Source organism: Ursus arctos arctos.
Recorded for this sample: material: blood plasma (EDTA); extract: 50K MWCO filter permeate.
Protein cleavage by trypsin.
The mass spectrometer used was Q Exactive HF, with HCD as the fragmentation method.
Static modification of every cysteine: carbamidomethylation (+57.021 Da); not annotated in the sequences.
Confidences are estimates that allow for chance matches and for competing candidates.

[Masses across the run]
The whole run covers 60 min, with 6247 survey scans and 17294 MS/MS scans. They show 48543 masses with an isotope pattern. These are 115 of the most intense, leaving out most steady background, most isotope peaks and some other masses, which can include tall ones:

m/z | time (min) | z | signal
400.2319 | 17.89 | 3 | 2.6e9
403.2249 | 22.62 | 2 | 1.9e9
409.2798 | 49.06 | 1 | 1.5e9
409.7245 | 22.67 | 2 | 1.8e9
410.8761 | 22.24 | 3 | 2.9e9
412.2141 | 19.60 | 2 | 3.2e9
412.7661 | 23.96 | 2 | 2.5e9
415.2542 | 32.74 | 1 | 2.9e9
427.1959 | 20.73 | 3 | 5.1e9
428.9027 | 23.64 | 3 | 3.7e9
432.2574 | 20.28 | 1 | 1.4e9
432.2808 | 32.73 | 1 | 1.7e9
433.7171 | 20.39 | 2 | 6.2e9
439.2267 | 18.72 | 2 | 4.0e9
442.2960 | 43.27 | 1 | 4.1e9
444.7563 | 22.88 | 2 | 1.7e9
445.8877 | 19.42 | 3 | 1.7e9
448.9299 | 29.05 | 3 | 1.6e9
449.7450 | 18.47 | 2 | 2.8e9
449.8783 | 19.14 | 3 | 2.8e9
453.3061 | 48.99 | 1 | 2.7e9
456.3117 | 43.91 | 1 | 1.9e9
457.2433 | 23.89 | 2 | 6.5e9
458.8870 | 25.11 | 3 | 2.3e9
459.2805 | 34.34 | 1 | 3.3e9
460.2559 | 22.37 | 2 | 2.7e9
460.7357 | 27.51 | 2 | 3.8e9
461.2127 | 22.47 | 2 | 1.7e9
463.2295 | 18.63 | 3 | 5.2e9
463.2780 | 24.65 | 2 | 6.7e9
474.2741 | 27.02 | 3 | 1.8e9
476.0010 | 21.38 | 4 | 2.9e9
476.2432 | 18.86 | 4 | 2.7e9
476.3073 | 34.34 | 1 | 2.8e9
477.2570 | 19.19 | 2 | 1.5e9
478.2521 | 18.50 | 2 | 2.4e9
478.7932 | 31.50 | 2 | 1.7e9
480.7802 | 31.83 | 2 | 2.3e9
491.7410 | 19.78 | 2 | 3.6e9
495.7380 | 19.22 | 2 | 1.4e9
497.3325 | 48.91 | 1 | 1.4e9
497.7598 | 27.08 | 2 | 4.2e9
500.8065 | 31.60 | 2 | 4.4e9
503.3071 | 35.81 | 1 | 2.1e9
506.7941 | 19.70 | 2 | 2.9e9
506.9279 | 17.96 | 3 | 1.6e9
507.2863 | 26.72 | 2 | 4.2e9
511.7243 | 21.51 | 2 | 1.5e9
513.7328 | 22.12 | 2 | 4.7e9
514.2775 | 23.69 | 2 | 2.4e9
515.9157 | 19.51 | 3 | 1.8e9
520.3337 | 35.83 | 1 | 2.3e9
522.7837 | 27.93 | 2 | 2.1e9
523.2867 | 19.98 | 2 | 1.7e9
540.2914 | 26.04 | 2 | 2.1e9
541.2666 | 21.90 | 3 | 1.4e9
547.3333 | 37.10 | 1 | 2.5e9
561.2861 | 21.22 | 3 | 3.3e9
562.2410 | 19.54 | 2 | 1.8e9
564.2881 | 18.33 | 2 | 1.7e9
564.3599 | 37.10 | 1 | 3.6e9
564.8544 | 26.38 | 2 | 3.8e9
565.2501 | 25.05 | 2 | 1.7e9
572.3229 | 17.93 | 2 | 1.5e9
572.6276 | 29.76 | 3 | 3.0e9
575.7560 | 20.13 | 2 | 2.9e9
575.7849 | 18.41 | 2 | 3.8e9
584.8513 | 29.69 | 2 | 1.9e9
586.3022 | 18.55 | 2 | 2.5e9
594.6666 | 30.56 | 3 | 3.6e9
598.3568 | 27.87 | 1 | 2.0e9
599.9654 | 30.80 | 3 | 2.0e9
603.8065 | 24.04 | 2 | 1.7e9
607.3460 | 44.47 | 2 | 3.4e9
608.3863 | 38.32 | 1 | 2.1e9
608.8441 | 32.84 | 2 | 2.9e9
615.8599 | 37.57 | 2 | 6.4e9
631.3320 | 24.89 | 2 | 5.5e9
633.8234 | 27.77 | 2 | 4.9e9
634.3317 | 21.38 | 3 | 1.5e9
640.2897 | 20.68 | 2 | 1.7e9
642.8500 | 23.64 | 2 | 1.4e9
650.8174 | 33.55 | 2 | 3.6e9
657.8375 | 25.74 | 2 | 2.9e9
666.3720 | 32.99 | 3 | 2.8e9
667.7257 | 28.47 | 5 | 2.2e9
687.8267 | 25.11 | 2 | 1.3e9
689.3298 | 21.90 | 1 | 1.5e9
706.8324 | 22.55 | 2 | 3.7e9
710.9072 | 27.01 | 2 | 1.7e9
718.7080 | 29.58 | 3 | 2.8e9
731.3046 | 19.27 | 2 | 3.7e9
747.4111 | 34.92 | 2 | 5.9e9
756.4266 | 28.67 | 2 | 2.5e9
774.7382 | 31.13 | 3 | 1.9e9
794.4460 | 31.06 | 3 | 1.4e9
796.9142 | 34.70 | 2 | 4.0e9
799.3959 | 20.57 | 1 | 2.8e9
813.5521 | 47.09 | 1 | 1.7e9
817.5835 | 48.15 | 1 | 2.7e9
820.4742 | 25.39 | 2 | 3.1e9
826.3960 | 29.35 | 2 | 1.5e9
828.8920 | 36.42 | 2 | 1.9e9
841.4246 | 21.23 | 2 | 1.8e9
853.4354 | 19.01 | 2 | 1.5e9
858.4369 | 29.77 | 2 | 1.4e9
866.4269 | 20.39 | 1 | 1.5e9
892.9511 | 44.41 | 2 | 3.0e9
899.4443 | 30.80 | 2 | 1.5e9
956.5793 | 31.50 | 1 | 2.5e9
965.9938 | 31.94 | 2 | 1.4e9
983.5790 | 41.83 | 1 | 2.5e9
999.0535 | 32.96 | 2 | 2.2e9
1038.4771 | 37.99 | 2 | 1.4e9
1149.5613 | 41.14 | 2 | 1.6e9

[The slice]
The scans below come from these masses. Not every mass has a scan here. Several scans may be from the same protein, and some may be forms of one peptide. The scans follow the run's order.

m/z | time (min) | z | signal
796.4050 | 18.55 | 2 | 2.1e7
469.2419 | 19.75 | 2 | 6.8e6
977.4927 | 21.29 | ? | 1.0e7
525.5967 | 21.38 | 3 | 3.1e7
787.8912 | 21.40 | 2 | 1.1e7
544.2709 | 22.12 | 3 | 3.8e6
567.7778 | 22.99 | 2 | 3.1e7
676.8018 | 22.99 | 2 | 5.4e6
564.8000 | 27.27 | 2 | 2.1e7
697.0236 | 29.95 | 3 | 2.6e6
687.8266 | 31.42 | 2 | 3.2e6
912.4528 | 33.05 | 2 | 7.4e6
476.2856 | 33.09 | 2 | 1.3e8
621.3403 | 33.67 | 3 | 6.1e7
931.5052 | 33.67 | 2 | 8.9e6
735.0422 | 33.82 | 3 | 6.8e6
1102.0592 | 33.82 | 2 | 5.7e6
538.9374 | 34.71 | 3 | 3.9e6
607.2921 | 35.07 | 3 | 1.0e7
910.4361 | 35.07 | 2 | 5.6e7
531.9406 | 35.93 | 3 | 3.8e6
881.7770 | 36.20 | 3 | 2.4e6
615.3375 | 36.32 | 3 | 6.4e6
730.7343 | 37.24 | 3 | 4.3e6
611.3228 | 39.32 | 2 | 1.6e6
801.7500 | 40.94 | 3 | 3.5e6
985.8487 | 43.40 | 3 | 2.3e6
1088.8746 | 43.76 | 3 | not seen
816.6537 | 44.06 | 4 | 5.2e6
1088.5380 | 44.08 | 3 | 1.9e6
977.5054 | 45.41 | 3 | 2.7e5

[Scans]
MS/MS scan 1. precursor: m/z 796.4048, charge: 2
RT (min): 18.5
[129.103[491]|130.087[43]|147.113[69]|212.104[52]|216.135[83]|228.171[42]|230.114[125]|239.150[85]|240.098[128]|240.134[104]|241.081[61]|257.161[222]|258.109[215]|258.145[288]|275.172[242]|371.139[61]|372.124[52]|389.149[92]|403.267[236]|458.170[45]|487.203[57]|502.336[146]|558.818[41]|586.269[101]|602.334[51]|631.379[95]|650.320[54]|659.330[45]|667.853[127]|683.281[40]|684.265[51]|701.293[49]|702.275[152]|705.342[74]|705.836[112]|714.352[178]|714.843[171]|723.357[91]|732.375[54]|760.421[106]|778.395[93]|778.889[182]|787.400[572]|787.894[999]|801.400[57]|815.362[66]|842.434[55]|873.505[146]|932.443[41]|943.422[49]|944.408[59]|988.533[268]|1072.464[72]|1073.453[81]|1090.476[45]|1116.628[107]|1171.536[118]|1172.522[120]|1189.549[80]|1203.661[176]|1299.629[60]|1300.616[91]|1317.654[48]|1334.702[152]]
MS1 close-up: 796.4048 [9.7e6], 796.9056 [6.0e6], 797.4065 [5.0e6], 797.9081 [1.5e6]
Peaks accounted for:
129.103: y1-H2O
130.087: y1-NH3
147.113: y1
216.135: internal SK
228.171: internal VK
230.114: a2
240.098: b2-H2O
241.081: b2-NH3
257.161: y2-H2O
258.109: b2
258.145: y2-NH3
275.172: y2
371.139: b3-H2O
372.124: b3-NH3
389.149: b3
403.267: y3
458.170: b4-H2O
487.203: internal DLEE
502.336: y4
558.818: y9++
586.269: b5-H2O
602.334: y10++
631.379: y5
650.320: b11-H2O++
667.853: y11++
701.293: b6-H2O
702.275: b6-NH3
714.352: b12-H2O++
714.843: b12-NH3++
723.357: b12++
732.375: y12++
760.421: y6
787.400: precursor-H2O++
787.894: precursor-NH3++
815.362: b7-NH3
873.505: y7
943.422: b8-H2O
944.408: b8-NH3
988.533: y8
1072.464: b9-H2O
1073.453: b9-NH3
1090.476: b9
1116.628: y9
1171.536: b10-H2O
1172.522: b10-NH3
1189.549: b10
1203.661: y10
1299.629: b11-H2O
1300.616: b11-NH3
1334.702: y11
Best hit: QEMSKDLEEVKQK - confident, 99%

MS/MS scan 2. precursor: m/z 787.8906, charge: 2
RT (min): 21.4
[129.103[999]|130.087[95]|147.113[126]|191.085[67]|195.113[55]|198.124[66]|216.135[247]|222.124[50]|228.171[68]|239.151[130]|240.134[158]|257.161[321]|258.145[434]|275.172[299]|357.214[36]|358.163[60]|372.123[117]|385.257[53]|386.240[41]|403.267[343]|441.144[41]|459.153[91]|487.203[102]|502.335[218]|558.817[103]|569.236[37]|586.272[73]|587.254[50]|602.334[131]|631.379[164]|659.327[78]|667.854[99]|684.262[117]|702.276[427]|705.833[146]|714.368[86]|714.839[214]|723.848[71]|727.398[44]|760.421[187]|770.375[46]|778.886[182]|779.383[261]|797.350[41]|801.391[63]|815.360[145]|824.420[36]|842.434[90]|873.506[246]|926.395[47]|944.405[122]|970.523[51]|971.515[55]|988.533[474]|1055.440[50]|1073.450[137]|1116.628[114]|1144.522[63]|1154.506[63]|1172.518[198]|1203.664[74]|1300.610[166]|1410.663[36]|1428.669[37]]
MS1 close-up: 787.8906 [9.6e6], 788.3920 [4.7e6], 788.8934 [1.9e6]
Against scan 1, the neutral mass is about 17.03 Da lighter. Recurring here: scan 1's y6, y7, y8, y9, y9++, y10, y10++ and y11++. Moved by the same mass, divided by the ion's charge: that scan's b3 to 372.123, b9 to 1073.450, b10 to 1172.518, b12++ to 714.839.
Peaks accounted for:
129.103: y1-H2O
130.087: y1-NH3
147.113: y1
198.124: internal SK-H2O
216.135: internal SK
228.171: internal VK
257.161: y2-H2O
258.145: y2-NH3
275.172: y2
357.214: internal KDL
358.163: internal DLE
372.123: b3
385.257: y3-H2O
386.240: y3-NH3
403.267: y3
441.144: b4-H2O
459.153: b4
487.203: internal DLEE
502.335: y4
558.817: y9++
569.236: b5-H2O
587.254: b5
602.334: y10++
631.379: y5
667.854: y11++
684.262: b6-H2O
702.276: b6
705.833: b12-H2O++
714.839: b12++
760.421: y6
778.886: precursor-H2O++
779.383: precursor-NH3++
797.350: b7-H2O
815.360: b7
873.506: y7
926.395: b8-H2O
944.405: b8
970.523: y8-H2O
988.533: y8
1055.440: b9-H2O
1073.450: b9
1116.628: y9
1144.522: a10
1154.506: b10-H2O
1172.518: b10
1203.664: y10
1300.610: b11
1410.663: b12-H2O
1428.669: b12
Best hit: (-17.03)-QEMSKDLEEVKQK - confident, 99%

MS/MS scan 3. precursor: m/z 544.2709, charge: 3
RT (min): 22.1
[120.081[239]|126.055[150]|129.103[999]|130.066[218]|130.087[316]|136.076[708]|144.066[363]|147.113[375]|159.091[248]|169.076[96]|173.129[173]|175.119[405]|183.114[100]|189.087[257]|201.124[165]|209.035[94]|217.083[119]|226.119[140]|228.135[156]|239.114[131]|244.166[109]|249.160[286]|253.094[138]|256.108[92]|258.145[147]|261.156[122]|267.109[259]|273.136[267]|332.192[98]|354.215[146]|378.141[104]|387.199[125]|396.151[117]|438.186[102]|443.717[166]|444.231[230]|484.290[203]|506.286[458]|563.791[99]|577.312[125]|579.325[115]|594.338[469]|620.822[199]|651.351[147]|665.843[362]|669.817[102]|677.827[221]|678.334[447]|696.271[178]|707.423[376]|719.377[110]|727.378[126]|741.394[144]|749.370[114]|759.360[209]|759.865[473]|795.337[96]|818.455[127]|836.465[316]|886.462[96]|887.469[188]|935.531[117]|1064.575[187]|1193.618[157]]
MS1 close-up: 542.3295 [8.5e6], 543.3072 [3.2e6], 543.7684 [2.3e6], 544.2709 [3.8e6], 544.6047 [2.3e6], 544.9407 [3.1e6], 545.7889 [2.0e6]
Peaks accounted for:
129.103: y1-H2O
130.087: y1-NH3
136.076: Imm-Y
147.113: y1
159.091: Imm-W
258.145: y2-NH3
273.136: a2
354.215: y5++
378.141: internal HEE-H2O
396.151: internal HEE
438.186: b3
444.231: y10+++
577.312: y4-NH3
594.338: y4
665.843: y10++
669.817: b10-H2O++
696.271: b5
707.423: y5
795.337: b6
818.455: y6-H2O
836.465: y6
935.531: y7
1064.575: y8
1193.618: y9
Best hit: NWHEEVELYRQK - confident, 99%

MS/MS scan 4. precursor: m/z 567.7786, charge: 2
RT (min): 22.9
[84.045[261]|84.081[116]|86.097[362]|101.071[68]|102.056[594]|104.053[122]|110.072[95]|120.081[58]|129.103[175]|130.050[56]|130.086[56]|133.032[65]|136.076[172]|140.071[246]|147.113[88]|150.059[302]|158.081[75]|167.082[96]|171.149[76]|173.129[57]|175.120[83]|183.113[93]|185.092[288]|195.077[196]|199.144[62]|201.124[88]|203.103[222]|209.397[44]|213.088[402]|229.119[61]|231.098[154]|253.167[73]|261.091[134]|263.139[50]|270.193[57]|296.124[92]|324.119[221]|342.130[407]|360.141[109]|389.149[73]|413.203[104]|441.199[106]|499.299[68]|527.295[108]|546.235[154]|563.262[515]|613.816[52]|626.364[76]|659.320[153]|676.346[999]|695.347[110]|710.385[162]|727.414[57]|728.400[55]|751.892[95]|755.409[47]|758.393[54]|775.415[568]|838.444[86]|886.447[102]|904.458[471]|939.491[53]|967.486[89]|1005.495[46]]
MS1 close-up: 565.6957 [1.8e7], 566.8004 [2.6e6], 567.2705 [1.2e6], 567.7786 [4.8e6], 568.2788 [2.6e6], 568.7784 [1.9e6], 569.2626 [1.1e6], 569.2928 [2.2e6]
Peaks accounted for:
84.045: Imm-E-H2O
86.097: Imm-L/I
101.071: Imm-Q
102.056: a1
104.053: Imm-M
150.059: y1
201.124: internal EV-CO
203.103: a2
213.088: b2-H2O
229.119: internal EV
231.098: b2
261.091: y2-H2O
270.193: internal LR
342.130: b3-H2O
360.141: b3
389.149: y3-H2O
441.199: b4-H2O
527.295: internal LRQE
546.235: y4-NH3
563.262: y4
659.320: y5-NH3
676.346: y5
710.385: b6-H2O
728.400: b6
758.393: y6-NH3
775.415: y6
838.444: b7-H2O
886.447: y7-H2O
904.458: y7
967.486: b8-H2O
Best hit: ETEVLRQEM - confident, 99%

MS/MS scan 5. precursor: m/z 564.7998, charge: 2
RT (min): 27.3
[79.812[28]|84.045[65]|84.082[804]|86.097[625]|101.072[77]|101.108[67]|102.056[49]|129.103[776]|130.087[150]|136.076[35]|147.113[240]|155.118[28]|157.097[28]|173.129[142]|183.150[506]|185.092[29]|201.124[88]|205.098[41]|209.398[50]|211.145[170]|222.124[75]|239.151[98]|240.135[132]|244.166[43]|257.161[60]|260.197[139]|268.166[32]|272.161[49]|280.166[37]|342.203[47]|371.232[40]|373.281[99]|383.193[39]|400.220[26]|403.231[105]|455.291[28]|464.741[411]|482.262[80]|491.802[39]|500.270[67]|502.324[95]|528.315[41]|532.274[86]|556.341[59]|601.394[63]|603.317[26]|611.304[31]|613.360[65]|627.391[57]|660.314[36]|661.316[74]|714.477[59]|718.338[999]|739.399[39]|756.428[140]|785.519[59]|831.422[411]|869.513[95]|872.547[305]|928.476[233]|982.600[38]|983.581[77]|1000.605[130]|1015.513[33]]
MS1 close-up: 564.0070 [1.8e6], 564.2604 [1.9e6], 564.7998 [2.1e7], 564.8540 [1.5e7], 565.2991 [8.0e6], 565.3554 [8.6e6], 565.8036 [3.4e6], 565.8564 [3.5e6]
Peaks accounted for:
84.045: Imm-E-H2O
86.097: Imm-L/I
102.056: Imm-E
173.129: a2
201.124: b2
268.166: internal PLG
280.166: b3-H2O
403.231: y3
464.741: y8++
532.274: y4
661.316: y5
718.338: y6
831.422: y7
928.476: y8
1015.513: y9
Best hit: LSPLGEELRD - confident, 99%

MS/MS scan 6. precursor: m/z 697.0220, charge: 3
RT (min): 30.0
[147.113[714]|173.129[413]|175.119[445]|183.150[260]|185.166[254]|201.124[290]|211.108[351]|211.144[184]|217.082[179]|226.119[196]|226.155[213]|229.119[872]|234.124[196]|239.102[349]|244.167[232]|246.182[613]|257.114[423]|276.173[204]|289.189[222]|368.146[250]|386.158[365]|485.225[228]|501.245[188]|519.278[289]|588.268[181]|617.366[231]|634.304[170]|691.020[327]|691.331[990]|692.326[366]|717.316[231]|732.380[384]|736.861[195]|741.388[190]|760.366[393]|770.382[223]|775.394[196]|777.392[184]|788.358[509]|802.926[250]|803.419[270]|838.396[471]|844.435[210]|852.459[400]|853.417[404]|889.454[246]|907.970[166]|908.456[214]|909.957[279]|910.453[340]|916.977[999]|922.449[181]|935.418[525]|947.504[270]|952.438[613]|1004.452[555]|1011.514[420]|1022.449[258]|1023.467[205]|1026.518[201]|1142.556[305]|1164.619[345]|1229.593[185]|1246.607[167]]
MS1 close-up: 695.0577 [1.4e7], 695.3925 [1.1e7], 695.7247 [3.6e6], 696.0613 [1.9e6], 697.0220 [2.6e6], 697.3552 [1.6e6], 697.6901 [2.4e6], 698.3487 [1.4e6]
Peaks accounted for:
147.113: y1
229.119: a2
239.102: b2-H2O
246.182: y2
257.114: b2
368.146: b3-H2O
386.158: b3
485.225: b4
691.020: precursor-H2O+++
732.380: y6
736.861: b12++
802.926: y13++
852.459: y14++
907.970: y15-H2O++
908.456: y15-NH3++
916.977: y15++
922.449: b15++
947.504: y8
1011.514: b8
1142.556: b9
1229.593: b10
Best hit: (+26.02)-ETEVLRQEMSKDLEEVK - probable, 85%

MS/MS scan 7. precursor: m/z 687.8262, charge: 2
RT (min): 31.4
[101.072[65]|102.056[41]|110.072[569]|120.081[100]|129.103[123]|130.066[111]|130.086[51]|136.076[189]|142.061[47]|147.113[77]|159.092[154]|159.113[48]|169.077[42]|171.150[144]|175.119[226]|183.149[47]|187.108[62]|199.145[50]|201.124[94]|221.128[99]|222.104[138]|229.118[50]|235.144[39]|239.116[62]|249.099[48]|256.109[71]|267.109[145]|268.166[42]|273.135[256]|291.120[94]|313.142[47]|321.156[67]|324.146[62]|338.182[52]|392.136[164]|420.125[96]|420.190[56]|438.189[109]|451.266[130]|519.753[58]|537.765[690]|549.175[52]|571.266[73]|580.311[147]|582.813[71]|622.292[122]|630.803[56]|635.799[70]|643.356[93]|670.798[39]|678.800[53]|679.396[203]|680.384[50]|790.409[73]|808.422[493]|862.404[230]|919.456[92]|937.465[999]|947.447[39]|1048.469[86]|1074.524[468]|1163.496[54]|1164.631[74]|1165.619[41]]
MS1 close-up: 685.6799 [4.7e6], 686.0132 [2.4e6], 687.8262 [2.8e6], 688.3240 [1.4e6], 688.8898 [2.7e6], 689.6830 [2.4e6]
Relative to scan 3, this peptide measures about 256.15 Da lighter. The peaks in common include that scan's b3. Shifted by that mass: that scan's y4 to 338.182 (y2 here), y5 to 451.266 (y3 here), y6 to 580.311 (y4 here), y8 to 808.422 (y6 here), y9 to 937.465 (y7 here).
Peaks accounted for:
102.056: Imm-E
110.072: Imm-H
136.076: Imm-Y
159.092: Imm-W
175.119: y1
201.124: internal EV-CO
229.118: internal EV
239.116: internal HE-CO
249.099: internal HE-H2O
267.109: internal HE
273.135: a2
321.156: y2-NH3
324.146: internal WH
338.182: y2
438.189: b3
451.266: y3
537.765: y8++
580.311: y4
622.292: y9-NH3++
630.803: y9++
790.409: y6-H2O
808.422: y6
919.456: y7-H2O
937.465: y7
1074.524: y8
Best hit: NWHEEVELYR - confident, 99%

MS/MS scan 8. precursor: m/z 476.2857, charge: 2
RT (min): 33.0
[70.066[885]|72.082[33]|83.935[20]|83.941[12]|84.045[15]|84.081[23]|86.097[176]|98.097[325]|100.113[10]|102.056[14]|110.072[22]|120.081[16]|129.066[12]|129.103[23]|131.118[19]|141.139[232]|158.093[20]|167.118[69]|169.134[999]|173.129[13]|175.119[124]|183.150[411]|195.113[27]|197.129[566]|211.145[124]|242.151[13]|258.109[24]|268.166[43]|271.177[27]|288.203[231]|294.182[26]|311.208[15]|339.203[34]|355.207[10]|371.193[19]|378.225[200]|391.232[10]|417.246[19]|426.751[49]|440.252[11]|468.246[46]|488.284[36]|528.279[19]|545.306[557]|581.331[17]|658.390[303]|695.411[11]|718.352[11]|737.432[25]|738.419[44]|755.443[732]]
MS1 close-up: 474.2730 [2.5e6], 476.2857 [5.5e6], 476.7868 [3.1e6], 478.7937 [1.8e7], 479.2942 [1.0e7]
Peaks accounted for:
70.066: Imm-P
72.082: Imm-V
84.045: Imm-E-H2O
86.097: Imm-L/I
98.097: a1
102.056: Imm-E
129.066: internal GA
158.093: y1-NH3
169.134: a2
175.119: y1
183.150: internal PL-CO
197.129: b2
211.145: internal PL
242.151: internal LGA
258.109: internal GAE
268.166: internal PLG
271.177: y2-NH3
288.203: y2
294.182: b3
339.203: internal APLG
371.193: internal LGAE
378.225: y7++
417.246: y3
468.246: internal PLGAE
488.284: y4
528.279: y5-NH3
545.306: y5
581.331: internal PLGAEL
658.390: y6
737.432: y7-H2O
738.419: y7-NH3
755.443: y7
Best hit: (+26.02)-VAPLGAELR - likely, 65%

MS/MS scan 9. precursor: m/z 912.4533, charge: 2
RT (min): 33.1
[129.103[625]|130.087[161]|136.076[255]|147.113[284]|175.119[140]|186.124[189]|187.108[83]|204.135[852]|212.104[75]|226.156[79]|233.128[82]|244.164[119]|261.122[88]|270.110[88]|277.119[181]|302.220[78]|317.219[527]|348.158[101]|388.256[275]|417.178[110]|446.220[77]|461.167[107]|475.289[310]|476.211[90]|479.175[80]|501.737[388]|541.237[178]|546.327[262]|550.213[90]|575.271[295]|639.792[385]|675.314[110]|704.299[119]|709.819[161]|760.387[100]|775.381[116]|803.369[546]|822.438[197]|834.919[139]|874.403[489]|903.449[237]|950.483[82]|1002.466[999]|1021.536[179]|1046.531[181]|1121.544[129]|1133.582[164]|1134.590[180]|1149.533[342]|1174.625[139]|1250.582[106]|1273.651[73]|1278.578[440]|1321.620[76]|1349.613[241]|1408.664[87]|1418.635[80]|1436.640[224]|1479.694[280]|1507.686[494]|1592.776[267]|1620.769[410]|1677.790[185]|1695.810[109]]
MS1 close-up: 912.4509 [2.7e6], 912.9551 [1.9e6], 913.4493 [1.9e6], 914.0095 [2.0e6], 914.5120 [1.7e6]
Peaks accounted for:
129.103: y1-H2O
130.087: y1-NH3
136.076: Imm-Y
147.113: y1
186.124: y2-H2O
187.108: y2-NH3
204.135: y2
270.110: b3
277.119: internal FE
317.219: y3
348.158: internal FEA
388.256: y4
475.289: y5
501.737: b9++
541.237: b5
546.327: y6
575.271: b10++
639.792: b11++
675.314: b12++
704.299: b6
709.819: b13-H2O++
803.369: b7
822.438: y8
834.919: y16++
874.403: b8
903.449: precursor-H2O++
1002.466: b9
1021.536: y10
1121.544: a10
1149.533: b10
1250.582: a11
1278.578: b11
1321.620: a12
1349.613: b12
1418.635: b13-H2O
1436.640: b13
1479.694: a14
1507.686: b14
1592.776: a15
1620.769: b15
1677.790: b16
Best hit: (+26.02)-EGGRDYVAQFEASALGK - possible, 60%

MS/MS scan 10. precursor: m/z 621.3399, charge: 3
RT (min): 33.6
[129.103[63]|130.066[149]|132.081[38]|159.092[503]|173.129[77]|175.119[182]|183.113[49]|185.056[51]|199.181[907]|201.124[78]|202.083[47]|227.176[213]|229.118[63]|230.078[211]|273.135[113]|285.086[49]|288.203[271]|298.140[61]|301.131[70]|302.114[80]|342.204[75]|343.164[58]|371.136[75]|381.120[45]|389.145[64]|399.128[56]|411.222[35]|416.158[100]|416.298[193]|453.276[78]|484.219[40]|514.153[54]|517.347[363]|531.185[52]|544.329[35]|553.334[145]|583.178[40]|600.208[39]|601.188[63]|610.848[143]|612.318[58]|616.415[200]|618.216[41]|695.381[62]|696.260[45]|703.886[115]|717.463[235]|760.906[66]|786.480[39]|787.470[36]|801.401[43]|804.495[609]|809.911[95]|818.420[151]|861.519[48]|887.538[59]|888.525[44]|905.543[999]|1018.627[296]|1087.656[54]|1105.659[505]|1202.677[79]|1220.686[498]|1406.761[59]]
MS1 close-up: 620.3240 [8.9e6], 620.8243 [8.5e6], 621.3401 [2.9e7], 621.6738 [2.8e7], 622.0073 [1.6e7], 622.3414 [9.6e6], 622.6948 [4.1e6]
Peaks accounted for:
159.092: Imm-W
173.129: internal SL-CO
175.119: y1
183.113: internal SL-H2O
199.181: a2
201.124: internal SL
202.083: internal DN-CO
227.176: b2
229.118: internal LD
230.078: internal DN
273.135: internal NW-CO
288.203: y2
301.131: internal NW
302.114: internal WD
342.204: b3
343.164: internal LDN
371.136: internal WDS-H2O
389.145: internal WDS
416.158: internal DNW
416.298: y3
453.276: y8++
517.347: y4
531.185: internal DNWD
544.329: y10-H2O++
553.334: y10++
610.848: y11++
616.415: y5
703.886: y12++
717.463: y6
760.906: y13++
786.480: y7-H2O
787.470: y7-NH3
804.495: y7
809.911: y14-NH3++
818.420: y14++
887.538: y8-H2O
888.525: y8-NH3
905.543: y8
1018.627: y9
1087.656: y10-H2O
1105.659: y10
1202.677: y11-H2O
1220.686: y11
1406.761: y12
Best hit: LLDNWDSLTSTVTKLR - confident, 99%

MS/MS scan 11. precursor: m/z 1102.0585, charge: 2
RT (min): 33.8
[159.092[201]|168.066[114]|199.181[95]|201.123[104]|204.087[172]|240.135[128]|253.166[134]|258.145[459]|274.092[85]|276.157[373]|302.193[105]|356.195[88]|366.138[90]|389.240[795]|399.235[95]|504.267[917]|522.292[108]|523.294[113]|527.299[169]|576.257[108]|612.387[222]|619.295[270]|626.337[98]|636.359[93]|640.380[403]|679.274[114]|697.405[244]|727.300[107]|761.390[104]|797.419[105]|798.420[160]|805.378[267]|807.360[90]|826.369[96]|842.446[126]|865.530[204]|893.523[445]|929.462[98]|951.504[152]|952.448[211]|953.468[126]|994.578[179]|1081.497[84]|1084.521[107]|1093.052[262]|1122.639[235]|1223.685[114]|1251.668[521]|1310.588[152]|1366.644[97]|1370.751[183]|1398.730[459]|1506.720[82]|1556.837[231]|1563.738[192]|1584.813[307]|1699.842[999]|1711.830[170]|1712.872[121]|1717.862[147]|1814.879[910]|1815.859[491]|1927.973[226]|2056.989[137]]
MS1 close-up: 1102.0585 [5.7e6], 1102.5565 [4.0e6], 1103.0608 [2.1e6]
Peaks accounted for:
159.092: Imm-W
201.123: internal VT
253.166: b2-NH3
258.145: y2-H2O
276.157: y2
389.240: y3
399.235: b3
504.267: y4
527.299: b4
612.387: a5
619.295: y5
626.337: b11++
640.380: b5
697.405: b6
805.378: y6
865.530: a8
893.523: b8
952.448: y7
994.578: b9
1081.497: y8
1093.052: precursor-H2O++
1122.639: b10
1223.685: a11
1251.668: b11
1310.588: y10
1370.751: a12
1398.730: b12
1506.720: y12
1556.837: a13
1563.738: y13
1584.813: b13
1699.842: b14
1814.879: b15
1927.973: b16
2056.989: b17
Best hit: LREQIGPVTQEFWDN(+0.98)LEK - confident, 99%

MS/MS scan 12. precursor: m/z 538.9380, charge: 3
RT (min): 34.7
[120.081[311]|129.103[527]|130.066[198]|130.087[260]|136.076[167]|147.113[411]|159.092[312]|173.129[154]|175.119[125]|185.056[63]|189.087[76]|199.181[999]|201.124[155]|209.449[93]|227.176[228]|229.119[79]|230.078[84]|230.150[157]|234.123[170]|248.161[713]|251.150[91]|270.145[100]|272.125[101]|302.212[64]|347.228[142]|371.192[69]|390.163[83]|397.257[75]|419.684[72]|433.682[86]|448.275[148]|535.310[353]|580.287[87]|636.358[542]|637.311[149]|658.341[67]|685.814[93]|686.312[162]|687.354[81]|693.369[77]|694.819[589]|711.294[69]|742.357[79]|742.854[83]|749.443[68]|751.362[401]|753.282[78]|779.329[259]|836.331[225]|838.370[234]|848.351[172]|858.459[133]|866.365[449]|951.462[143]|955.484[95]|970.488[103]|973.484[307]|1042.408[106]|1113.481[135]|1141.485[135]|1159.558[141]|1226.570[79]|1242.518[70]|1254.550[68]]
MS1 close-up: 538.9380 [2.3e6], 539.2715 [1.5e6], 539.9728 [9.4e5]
Compared with scan 10, the neutral mass is about 247.21 Da lighter. The peaks in common include scan 10's b2. Shifted by that mass, divided by the ion's charge: that scan's y11 to 973.484 (y9 here), y12 to 1159.558 (y10 here), y12++ to 580.287 (y10++ here), y13++ to 637.311 (y11++ here), y14++ to 694.819 (y12++ here).
Peaks accounted for:
129.103: y1-H2O
130.087: y1-NH3
147.113: y1
159.092: Imm-W
173.129: internal SL-CO
189.087: internal TS
199.181: a2
201.124: internal SL
227.176: b2
229.119: internal LD
230.078: internal DN
230.150: y2-H2O
248.161: y2
347.228: y3
448.275: y4
535.310: y5
580.287: y10++
636.358: y6
637.311: y11++
685.814: y12-H2O++
686.312: y12-NH3++
694.819: y12++
742.357: y13-H2O++
742.854: y13-NH3++
749.443: y7
751.362: y13++
779.329: b6
838.370: a7
848.351: b7-H2O
866.365: b7
973.484: y9
1159.558: y10
Best hit: LLDNWDSLTSTVTK and a sodium ion in place of a proton (+21.982 Da), position not fixed by the fragments - probable, 90%

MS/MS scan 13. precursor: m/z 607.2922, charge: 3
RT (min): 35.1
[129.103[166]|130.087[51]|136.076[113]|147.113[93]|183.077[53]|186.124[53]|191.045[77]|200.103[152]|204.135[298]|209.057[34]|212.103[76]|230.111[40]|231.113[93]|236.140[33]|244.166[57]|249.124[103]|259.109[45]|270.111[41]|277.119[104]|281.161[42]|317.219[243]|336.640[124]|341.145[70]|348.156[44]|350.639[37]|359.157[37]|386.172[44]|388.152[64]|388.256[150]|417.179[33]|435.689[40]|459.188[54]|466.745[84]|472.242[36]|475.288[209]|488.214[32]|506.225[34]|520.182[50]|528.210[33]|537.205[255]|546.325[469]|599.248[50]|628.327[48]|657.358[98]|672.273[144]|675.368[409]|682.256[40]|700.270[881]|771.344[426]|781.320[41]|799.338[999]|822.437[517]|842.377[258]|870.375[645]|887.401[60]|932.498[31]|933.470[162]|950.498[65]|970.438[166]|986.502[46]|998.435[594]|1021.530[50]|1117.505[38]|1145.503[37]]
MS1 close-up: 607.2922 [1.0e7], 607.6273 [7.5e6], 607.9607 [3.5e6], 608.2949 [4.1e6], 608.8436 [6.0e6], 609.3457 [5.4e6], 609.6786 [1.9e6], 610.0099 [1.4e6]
Peaks accounted for:
129.103: y1-H2O
130.087: y1-NH3
136.076: Imm-Y
147.113: y1
186.124: y2-H2O
191.045: b2-H2O
200.103: internal AQ
204.135: y2
209.057: b2
249.124: internal FE-CO
259.109: internal FE-H2O
277.119: internal FE
317.219: y3
348.156: internal FEA
350.639: b6++
359.157: internal EASA
388.256: y4
435.689: b8++
466.745: y9-H2O++
475.288: y5
520.182: b5-NH3
537.205: b5
546.325: y6
657.358: y7-H2O
672.273: a6
675.368: y7
682.256: b6-H2O
700.270: b6
771.344: a7
781.320: b7-H2O
799.338: b7
822.437: y8
842.377: a8
870.375: b8
933.470: y9-NH3
950.498: y9
970.438: a9
998.435: b9
1021.530: y10
1117.505: a10
1145.503: b10
Best hit: EGGRDYVAQFEASALGK plus a sodium ion in place of a proton (+21.982 Da), site not determined - probable, 90%

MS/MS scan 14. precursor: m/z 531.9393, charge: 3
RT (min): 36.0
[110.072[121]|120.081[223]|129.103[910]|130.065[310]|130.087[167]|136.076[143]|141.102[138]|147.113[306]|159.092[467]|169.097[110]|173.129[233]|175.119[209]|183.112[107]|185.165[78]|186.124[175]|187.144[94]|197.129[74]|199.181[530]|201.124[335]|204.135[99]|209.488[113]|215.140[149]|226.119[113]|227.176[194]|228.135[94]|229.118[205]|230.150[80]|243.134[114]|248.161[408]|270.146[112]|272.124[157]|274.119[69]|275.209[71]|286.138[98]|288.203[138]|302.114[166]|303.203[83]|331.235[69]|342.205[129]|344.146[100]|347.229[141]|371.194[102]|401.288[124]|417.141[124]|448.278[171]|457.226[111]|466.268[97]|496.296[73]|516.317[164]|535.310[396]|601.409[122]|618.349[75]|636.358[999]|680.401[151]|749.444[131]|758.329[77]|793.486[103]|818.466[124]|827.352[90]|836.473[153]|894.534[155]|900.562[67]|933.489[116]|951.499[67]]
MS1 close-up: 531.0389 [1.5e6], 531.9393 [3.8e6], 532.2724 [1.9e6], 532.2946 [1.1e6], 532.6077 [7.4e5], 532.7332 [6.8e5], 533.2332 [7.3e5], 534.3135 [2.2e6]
Relative to scan 12, the neutral mass is about 21.00 Da lighter. The peaks in common include scan 12's b2, y1, y2, y3, y4, y5, y6 and y7.
Peaks accounted for:
129.103: y1-H2O
130.087: y1-NH3
147.113: y1
159.092: Imm-W
173.129: internal SL-CO
183.112: internal SL-H2O
187.144: internal LT-CO
197.129: internal LT-H2O
199.181: a2
201.124: internal SL
215.140: internal LT
227.176: b2
229.118: internal LD
230.150: y2-H2O
248.161: y2
274.119: internal N(+0.98)W-CO
302.114: internal N(+0.98)W
342.205: b3
344.146: internal LDN(+0.98)
347.229: y3
417.141: internal DN(+0.98)W
448.278: y4
457.226: b4
535.310: y5
618.349: y6-H2O
636.358: y6
749.444: y7
818.466: y8-H2O
827.352: b7-H2O
836.473: y8
933.489: y9-H2O
951.499: y9
Best hit: LLDN(+0.98)WDSLTSTVTK - confident, 98%

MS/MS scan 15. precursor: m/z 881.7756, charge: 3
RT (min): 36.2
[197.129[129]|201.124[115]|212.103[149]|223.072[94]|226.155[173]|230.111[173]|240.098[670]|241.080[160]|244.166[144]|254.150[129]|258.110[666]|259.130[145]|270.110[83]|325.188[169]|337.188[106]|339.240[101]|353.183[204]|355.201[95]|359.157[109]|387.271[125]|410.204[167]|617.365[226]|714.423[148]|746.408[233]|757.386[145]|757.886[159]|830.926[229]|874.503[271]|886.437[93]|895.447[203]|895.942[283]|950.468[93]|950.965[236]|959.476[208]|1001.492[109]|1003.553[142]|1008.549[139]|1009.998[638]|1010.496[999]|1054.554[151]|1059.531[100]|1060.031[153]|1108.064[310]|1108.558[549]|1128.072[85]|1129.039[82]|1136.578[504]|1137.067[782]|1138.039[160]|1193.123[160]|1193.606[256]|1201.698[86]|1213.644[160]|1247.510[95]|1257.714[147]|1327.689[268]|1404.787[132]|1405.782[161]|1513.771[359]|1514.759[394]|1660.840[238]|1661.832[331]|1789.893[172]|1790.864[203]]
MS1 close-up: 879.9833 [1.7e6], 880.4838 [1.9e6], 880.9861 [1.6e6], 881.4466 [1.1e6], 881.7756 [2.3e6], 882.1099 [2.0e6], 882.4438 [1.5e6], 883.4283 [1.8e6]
Peaks accounted for:
197.129: internal PV
201.124: internal VT
230.111: a2
240.098: b2-H2O
241.080: b2-NH3
254.150: internal GPV
258.110: b2
353.183: b3-H2O
355.201: internal GPVT
359.157: internal TQE
387.271: y3
410.204: b4-H2O
617.365: y5
746.408: y6
757.886: y12++
874.503: y7
895.942: y14++
950.965: y15-H2O++
1001.492: y16-H2O++
1003.553: y8
1010.496: y16++
1060.031: y17++
1108.558: y18++
1128.072: y19-H2O++
1129.039: b19++
1137.067: y19++
1193.606: y20++
1213.644: y10
1514.759: y12
1661.832: y13
1790.864: y14
Best hit: EQIGPVTQEFWDN(-17.03)LEKETEVLR - possible, 40%

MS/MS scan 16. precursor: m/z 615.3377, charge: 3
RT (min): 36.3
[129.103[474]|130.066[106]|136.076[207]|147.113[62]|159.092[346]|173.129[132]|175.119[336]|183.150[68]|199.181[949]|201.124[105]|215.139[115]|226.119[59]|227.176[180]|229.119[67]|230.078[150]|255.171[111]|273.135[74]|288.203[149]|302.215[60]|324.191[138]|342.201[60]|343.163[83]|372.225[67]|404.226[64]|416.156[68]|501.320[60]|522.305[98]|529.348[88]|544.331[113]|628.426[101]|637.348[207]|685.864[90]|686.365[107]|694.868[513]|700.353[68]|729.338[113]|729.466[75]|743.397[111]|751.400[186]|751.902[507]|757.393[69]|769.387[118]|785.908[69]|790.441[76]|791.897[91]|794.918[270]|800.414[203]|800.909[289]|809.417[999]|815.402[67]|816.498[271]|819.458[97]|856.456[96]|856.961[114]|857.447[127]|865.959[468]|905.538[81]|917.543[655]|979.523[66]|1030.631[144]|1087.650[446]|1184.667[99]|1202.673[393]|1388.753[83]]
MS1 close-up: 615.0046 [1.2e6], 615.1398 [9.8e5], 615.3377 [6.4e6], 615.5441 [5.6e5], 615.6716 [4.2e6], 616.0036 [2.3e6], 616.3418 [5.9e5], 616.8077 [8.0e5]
Against scan 10, the neutral mass is about 18.01 Da lighter. Recurring here: scan 10's b2, b3, y1, y2 and y8. Shifted by that mass, divided by the ion's charge: scan 10's y10 to 1087.650, y10++ to 544.331, y11 to 1202.673, y12 to 1388.753, y13++ to 751.902.
Peaks accounted for:
159.092: Imm-W
173.129: internal TV-CO
175.119: y1
199.181: a2
201.124: internal TV
215.139: internal LT
227.176: b2
229.119: internal LD
230.078: internal DN
288.203: y2
324.191: b3-H2O
342.201: b3
343.163: internal LDN
416.156: internal DNW
544.331: y10++
686.365: y12-NH3++
751.902: y13++
800.414: y14-H2O++
800.909: y14-NH3++
809.417: y14++
856.961: y15-H2O++
857.447: y15-NH3++
865.959: y15++
905.538: y8
1087.650: y10
1184.667: y11-H2O
1202.673: y11
1388.753: y12
Best hit: LLDNWDS(-18.01)LTSTVTKLR - likely, 70%

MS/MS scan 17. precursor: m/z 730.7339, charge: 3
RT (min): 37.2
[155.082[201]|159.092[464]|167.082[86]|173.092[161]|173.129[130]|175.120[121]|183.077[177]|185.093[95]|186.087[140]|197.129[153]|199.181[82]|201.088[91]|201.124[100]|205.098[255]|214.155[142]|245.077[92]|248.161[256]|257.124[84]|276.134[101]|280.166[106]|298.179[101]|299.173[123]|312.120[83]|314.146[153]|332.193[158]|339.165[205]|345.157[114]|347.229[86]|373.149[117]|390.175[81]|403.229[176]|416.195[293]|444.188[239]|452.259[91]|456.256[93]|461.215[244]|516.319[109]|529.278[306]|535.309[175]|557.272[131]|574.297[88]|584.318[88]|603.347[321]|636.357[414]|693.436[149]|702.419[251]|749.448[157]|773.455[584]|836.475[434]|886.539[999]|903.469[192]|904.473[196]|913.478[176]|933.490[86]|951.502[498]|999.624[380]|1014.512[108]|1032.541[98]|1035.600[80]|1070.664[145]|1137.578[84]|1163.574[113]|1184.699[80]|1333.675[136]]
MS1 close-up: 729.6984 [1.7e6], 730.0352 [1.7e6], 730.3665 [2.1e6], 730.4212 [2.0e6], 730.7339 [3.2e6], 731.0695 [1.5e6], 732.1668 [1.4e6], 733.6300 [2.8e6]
Peaks accounted for:
159.092: Imm-W
214.155: a2
248.161: y2
339.165: b3-NH3
347.229: y3
535.309: y5
636.357: y6
693.436: b6-NH3
749.448: y7
836.475: y8
913.478: b16-NH3++
933.490: y9-H2O
951.502: y9
1137.578: y10
Best hit: QLNLKLLDNWDSLTSTVTK at M+1 - probable, 90%

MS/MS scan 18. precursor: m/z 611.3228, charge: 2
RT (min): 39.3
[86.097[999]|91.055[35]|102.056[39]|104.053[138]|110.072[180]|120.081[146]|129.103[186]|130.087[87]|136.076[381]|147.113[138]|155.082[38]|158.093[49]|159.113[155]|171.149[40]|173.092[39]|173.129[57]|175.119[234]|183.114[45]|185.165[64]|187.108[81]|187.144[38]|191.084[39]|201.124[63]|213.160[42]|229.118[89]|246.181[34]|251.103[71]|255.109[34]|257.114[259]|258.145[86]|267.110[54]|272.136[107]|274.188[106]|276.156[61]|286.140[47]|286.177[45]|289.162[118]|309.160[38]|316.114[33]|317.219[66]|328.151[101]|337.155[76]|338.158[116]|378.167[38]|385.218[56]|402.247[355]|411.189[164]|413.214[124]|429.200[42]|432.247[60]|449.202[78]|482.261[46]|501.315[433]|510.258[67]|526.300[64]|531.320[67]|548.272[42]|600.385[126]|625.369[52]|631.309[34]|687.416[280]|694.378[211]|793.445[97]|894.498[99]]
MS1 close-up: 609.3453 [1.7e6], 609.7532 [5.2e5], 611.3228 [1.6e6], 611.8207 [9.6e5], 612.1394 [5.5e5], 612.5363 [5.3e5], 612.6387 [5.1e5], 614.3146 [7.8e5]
Peaks accounted for:
86.097: Imm-L/I
129.103: y1-H2O
130.087: y1-NH3
136.076: Imm-Y
147.113: y1
155.082: internal AT-H2O
173.092: internal AT
173.129: internal TV-CO
183.114: internal TV-H2O
201.124: internal TV
229.118: a2
246.181: y2
257.114: b2
286.140: internal VDA
286.177: internal LAT
317.219: y3
328.151: b3
378.167: internal YVD
411.189: b4-H2O
429.200: b4
432.247: y4
449.202: internal YVDA
510.258: b5-H2O
531.320: y5
694.378: y6
793.445: y7
894.498: y8
Best hit: (+27.99)-DLATVYVDAVK - probable, 85%

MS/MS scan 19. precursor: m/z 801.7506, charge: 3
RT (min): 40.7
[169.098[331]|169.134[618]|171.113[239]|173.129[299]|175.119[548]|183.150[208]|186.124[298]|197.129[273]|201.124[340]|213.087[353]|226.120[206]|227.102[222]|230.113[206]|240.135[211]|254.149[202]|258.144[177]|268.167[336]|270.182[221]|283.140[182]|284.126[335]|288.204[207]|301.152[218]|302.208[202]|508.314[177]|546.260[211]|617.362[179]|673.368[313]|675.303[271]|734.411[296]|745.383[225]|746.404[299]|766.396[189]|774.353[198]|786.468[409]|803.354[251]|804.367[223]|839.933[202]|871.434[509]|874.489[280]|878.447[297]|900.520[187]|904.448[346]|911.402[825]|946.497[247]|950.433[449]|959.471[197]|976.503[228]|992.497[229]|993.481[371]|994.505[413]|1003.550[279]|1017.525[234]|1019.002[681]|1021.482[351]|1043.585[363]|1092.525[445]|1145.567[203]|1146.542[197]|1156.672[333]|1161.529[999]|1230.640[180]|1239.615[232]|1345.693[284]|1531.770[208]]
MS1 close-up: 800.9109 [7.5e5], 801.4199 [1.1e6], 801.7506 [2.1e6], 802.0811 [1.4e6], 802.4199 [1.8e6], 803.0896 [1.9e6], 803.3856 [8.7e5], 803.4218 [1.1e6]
Peaks accounted for:
171.113: b2
175.119: y1
254.149: internal GPV
268.167: b3
288.204: y2
617.362: y5
746.404: y6
766.396: y12++
839.933: y13++
874.489: y7
904.448: y14++
959.471: y15-H2O++
1003.550: y8
1019.002: y16++
1145.567: y19++
1345.693: y11
1531.770: y12
Best hit: IGPVTQEFWDNLEKETEVLR - probable, 90%

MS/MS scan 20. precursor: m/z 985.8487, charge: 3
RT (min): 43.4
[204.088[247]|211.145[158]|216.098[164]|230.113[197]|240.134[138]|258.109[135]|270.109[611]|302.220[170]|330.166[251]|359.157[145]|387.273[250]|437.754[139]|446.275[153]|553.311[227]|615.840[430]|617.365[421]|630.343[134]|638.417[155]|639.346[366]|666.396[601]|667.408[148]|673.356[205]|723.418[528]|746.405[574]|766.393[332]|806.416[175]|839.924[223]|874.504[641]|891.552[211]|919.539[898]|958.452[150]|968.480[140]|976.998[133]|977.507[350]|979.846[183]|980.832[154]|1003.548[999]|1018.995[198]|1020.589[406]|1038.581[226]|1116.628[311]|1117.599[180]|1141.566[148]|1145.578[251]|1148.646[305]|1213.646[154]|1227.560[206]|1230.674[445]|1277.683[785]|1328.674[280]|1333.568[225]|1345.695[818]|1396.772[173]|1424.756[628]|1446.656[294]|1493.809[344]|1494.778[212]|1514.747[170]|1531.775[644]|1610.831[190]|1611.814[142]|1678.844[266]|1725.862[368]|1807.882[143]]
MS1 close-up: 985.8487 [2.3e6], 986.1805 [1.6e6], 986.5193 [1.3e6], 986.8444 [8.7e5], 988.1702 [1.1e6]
Against scan 19, this peptide measures about 552.29 Da heavier. Shared peaks include scan 19's y7, y8, y11, y12, y12++, y13++, y16++ and y19++. Shifted by that mass: scan 19's b2 to 723.418 (b6 here).
Peaks accounted for:
230.113: internal TQ
258.109: internal EQ
330.166: internal TEV
359.157: internal TQE
387.273: y3
437.754: y7++
553.311: b4
615.840: y10++
617.365: y5
630.343: b11-H2O++
639.346: b11++
666.396: b5
673.356: y11++
723.418: b6
746.405: y6
766.393: y12++
839.924: y13++
874.504: y7
919.539: b8
968.480: y15++
976.998: b16++
979.846: precursor-H2O+++
1003.548: y8
1018.995: y16++
1020.589: b9
1116.628: y9
1145.578: y19++
1148.646: b10
1213.646: y10-NH3
1230.674: y10
1277.683: b11
1328.674: y11-NH3
1345.695: y11
1424.756: b12
1514.747: y12-NH3
1531.775: y12
1610.831: b13
1678.844: y13
1725.862: b14
1807.882: y14
Best hit: (+26.02)-LREQIGPVTQEFWDNLEKETEVLR - possible, 60%

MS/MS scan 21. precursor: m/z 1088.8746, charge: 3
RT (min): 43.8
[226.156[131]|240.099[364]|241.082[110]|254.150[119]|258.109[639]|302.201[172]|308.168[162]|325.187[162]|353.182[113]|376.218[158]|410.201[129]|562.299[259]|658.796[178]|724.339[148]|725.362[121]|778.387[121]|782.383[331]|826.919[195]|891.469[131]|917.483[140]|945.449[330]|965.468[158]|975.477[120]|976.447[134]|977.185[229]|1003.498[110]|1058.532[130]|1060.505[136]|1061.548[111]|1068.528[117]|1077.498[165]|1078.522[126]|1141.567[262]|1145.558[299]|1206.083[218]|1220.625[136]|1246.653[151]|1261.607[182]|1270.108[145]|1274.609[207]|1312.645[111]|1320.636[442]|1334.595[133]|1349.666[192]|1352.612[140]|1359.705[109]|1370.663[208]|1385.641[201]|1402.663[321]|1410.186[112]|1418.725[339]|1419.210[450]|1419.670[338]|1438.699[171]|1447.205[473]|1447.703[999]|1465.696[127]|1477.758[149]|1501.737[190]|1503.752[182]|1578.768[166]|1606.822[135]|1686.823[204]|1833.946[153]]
Peaks accounted for:
240.099: b2-H2O
241.082: b2-NH3
254.150: internal GPV
258.109: b2
353.182: b3-H2O
410.201: b4-H2O
778.387: y6
891.469: y7
917.483: y15++
965.468: b9-NH3
1141.567: y18++
1206.083: y19++
1220.625: y10
1261.607: y20-NH3++
1270.108: y20++
1312.645: b22-H2O++
1320.636: y21++
1349.666: y11
1410.186: y23-NH3++
1438.699: y24-NH3++
1447.205: y24++
1447.703: y24++ isotope
1477.758: y12
1503.752: y25++
1606.822: y13
1833.946: y15
Best hit: EQIGPVTQEFWDNLEKETEVLRQEMSK at M+1 - confident, 99%

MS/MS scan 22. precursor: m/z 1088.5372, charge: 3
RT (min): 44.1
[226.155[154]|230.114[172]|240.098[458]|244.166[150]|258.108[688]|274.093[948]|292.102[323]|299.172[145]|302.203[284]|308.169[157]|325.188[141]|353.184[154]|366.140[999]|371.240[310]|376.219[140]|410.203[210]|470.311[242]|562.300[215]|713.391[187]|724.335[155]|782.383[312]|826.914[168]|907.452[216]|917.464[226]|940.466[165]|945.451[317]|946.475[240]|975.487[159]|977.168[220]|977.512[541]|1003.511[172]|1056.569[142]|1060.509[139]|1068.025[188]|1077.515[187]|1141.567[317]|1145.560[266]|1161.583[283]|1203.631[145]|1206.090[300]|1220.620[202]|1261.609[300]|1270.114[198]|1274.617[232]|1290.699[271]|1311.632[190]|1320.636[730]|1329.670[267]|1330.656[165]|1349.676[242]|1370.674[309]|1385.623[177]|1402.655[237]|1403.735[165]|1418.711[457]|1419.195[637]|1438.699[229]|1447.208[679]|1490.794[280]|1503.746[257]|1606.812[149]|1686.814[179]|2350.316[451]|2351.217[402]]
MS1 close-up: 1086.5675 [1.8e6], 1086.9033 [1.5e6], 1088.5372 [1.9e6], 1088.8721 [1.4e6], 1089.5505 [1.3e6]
Peaks accounted for:
230.114: a2
240.098: b2-H2O
258.108: b2
299.172: internal QIG
353.184: b3-H2O
410.203: b4-H2O
917.464: y15++
1068.025: y17++
1141.567: y18++
1206.090: y19++
1220.620: y10
1261.609: y20-NH3++
1270.114: y20++
1311.632: y21-H2O++
1320.636: y21++
1349.676: y11
1418.711: y23++
1438.699: y24-NH3++
1447.208: y24++
1503.746: y25++
1606.812: y13
Best hit: EQIGPVTQEFWDNLEKETEVLRQEMSK - probable, 90%

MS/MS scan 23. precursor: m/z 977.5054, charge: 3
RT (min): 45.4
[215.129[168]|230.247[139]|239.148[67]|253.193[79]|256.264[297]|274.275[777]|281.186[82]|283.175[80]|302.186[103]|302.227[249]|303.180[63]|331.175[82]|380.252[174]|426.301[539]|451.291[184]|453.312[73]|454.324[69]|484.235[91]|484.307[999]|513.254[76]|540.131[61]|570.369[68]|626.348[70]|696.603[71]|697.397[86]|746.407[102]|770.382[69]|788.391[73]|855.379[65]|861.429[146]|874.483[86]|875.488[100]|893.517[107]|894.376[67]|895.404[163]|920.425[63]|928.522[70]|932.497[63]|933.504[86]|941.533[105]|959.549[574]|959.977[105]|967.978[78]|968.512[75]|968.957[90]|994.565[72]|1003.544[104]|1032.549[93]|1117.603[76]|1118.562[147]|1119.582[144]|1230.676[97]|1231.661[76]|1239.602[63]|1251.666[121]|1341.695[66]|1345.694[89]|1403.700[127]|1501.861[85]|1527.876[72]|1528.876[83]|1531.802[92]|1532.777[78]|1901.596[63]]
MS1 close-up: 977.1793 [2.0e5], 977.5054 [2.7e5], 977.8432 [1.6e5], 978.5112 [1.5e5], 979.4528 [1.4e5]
Peaks accounted for:
626.348: b11++
697.397: b6
746.407: y6
874.483: y7
875.488: y7 isotope
893.517: b8
959.977: y15-NH3++
994.565: b9
1003.544: y8
1230.676: y10
1251.666: b11
1345.694: y11
1531.802: y12
Best hit: LREQIGPVTQEFWDNLEKETEVLR at M+1 - possible, 60%; else LREQIGPVTQEFWDN(+0.98)LEKETEVLR - unlikely, 15%
The extra dalton could be deamidation or an isotope peak.

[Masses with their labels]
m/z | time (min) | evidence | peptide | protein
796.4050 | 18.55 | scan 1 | QEMSKDLEEVKQK | APOA1
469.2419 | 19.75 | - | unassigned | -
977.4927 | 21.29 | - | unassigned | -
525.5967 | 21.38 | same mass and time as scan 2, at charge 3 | (-17.03)-QEMSKDLEEVKQK | APOA1
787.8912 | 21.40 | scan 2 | (-17.03)-QEMSKDLEEVKQK | APOA1
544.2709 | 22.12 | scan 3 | NWHEEVELYRQK | APOA1
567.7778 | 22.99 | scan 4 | ETEVLRQEM | APOA1
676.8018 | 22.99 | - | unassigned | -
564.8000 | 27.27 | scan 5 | LSPLGEELRD | APOA1
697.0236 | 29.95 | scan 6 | (+26.02)-ETEVLRQEMSKDLEEVK | APOA1
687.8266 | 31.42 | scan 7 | NWHEEVELYR | APOA1
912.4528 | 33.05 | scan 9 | (+26.02)-EGGRDYVAQFEASALGK (uncertain) | APOA1, if the peptide is right
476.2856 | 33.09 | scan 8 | (+26.02)-VAPLGAELR (uncertain) | APOA1, if the peptide is right
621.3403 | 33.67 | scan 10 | LLDNWDSLTSTVTKLR | APOA1
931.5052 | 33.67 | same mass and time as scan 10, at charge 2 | LLDNWDSLTSTVTKLR | APOA1
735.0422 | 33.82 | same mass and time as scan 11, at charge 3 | LREQIGPVTQEFWDN(+0.98)LEK | APOA1
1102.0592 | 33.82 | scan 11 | LREQIGPVTQEFWDN(+0.98)LEK | APOA1
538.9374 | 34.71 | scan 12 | LLDNWDSLTSTVTK + a sodium ion in place of a proton (+21.982 Da) (site open) | APOA1
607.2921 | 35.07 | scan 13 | EGGRDYVAQFEASALGK with a sodium ion in place of a proton (+21.982 Da); the site is not settled | APOA1
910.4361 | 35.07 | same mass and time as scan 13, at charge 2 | EGGRDYVAQFEASALGK with a sodium ion in place of a proton (+21.982 Da) (unlocalised) | APOA1
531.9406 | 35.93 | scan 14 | LLDN(+0.98)WDSLTSTVTK | APOA1
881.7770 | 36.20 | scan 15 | EQIGPVTQEFWDN(-17.03)LEKETEVLR (only a guess) | APOA1, if the peptide is right
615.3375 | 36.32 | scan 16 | LLDNWDS(-18.01)LTSTVTKLR (uncertain) | APOA1, if the peptide is right
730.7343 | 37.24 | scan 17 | QLNLKLLDNWDSLTSTVTK at M+1 | APOA1
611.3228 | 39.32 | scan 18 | (+27.99)-DLATVYVDAVK | APOA1
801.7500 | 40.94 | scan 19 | IGPVTQEFWDNLEKETEVLR | APOA1
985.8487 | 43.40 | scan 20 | (+26.02)-LREQIGPVTQEFWDNLEKETEVLR (uncertain) | APOA1, if the peptide is right
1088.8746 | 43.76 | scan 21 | EQIGPVTQEFWDNLEKETEVLRQEMSK at M+1 | APOA1
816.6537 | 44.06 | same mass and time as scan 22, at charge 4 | EQIGPVTQEFWDNLEKETEVLRQEMSK | APOA1
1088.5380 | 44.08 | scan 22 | EQIGPVTQEFWDNLEKETEVLRQEMSK | APOA1
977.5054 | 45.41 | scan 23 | LREQIGPVTQEFWDNLEKETEVLR at M+1 (uncertain) | APOA1, if the peptide is right

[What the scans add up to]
- Scans 1, 2, 3, 4, 5, 6, 7, 10, 11, 12, 13, 14, 17, 18, 19, 21 and 22: 14 peptides of Apolipoprotein A-I (APOA1, A0A452S0P0, Ursus americanus). These scans cover residues 36-119, 130-141 and 164-173 of its 266 residues. Scans 8, 9, 15, 16, 20 and 23 may belong here too.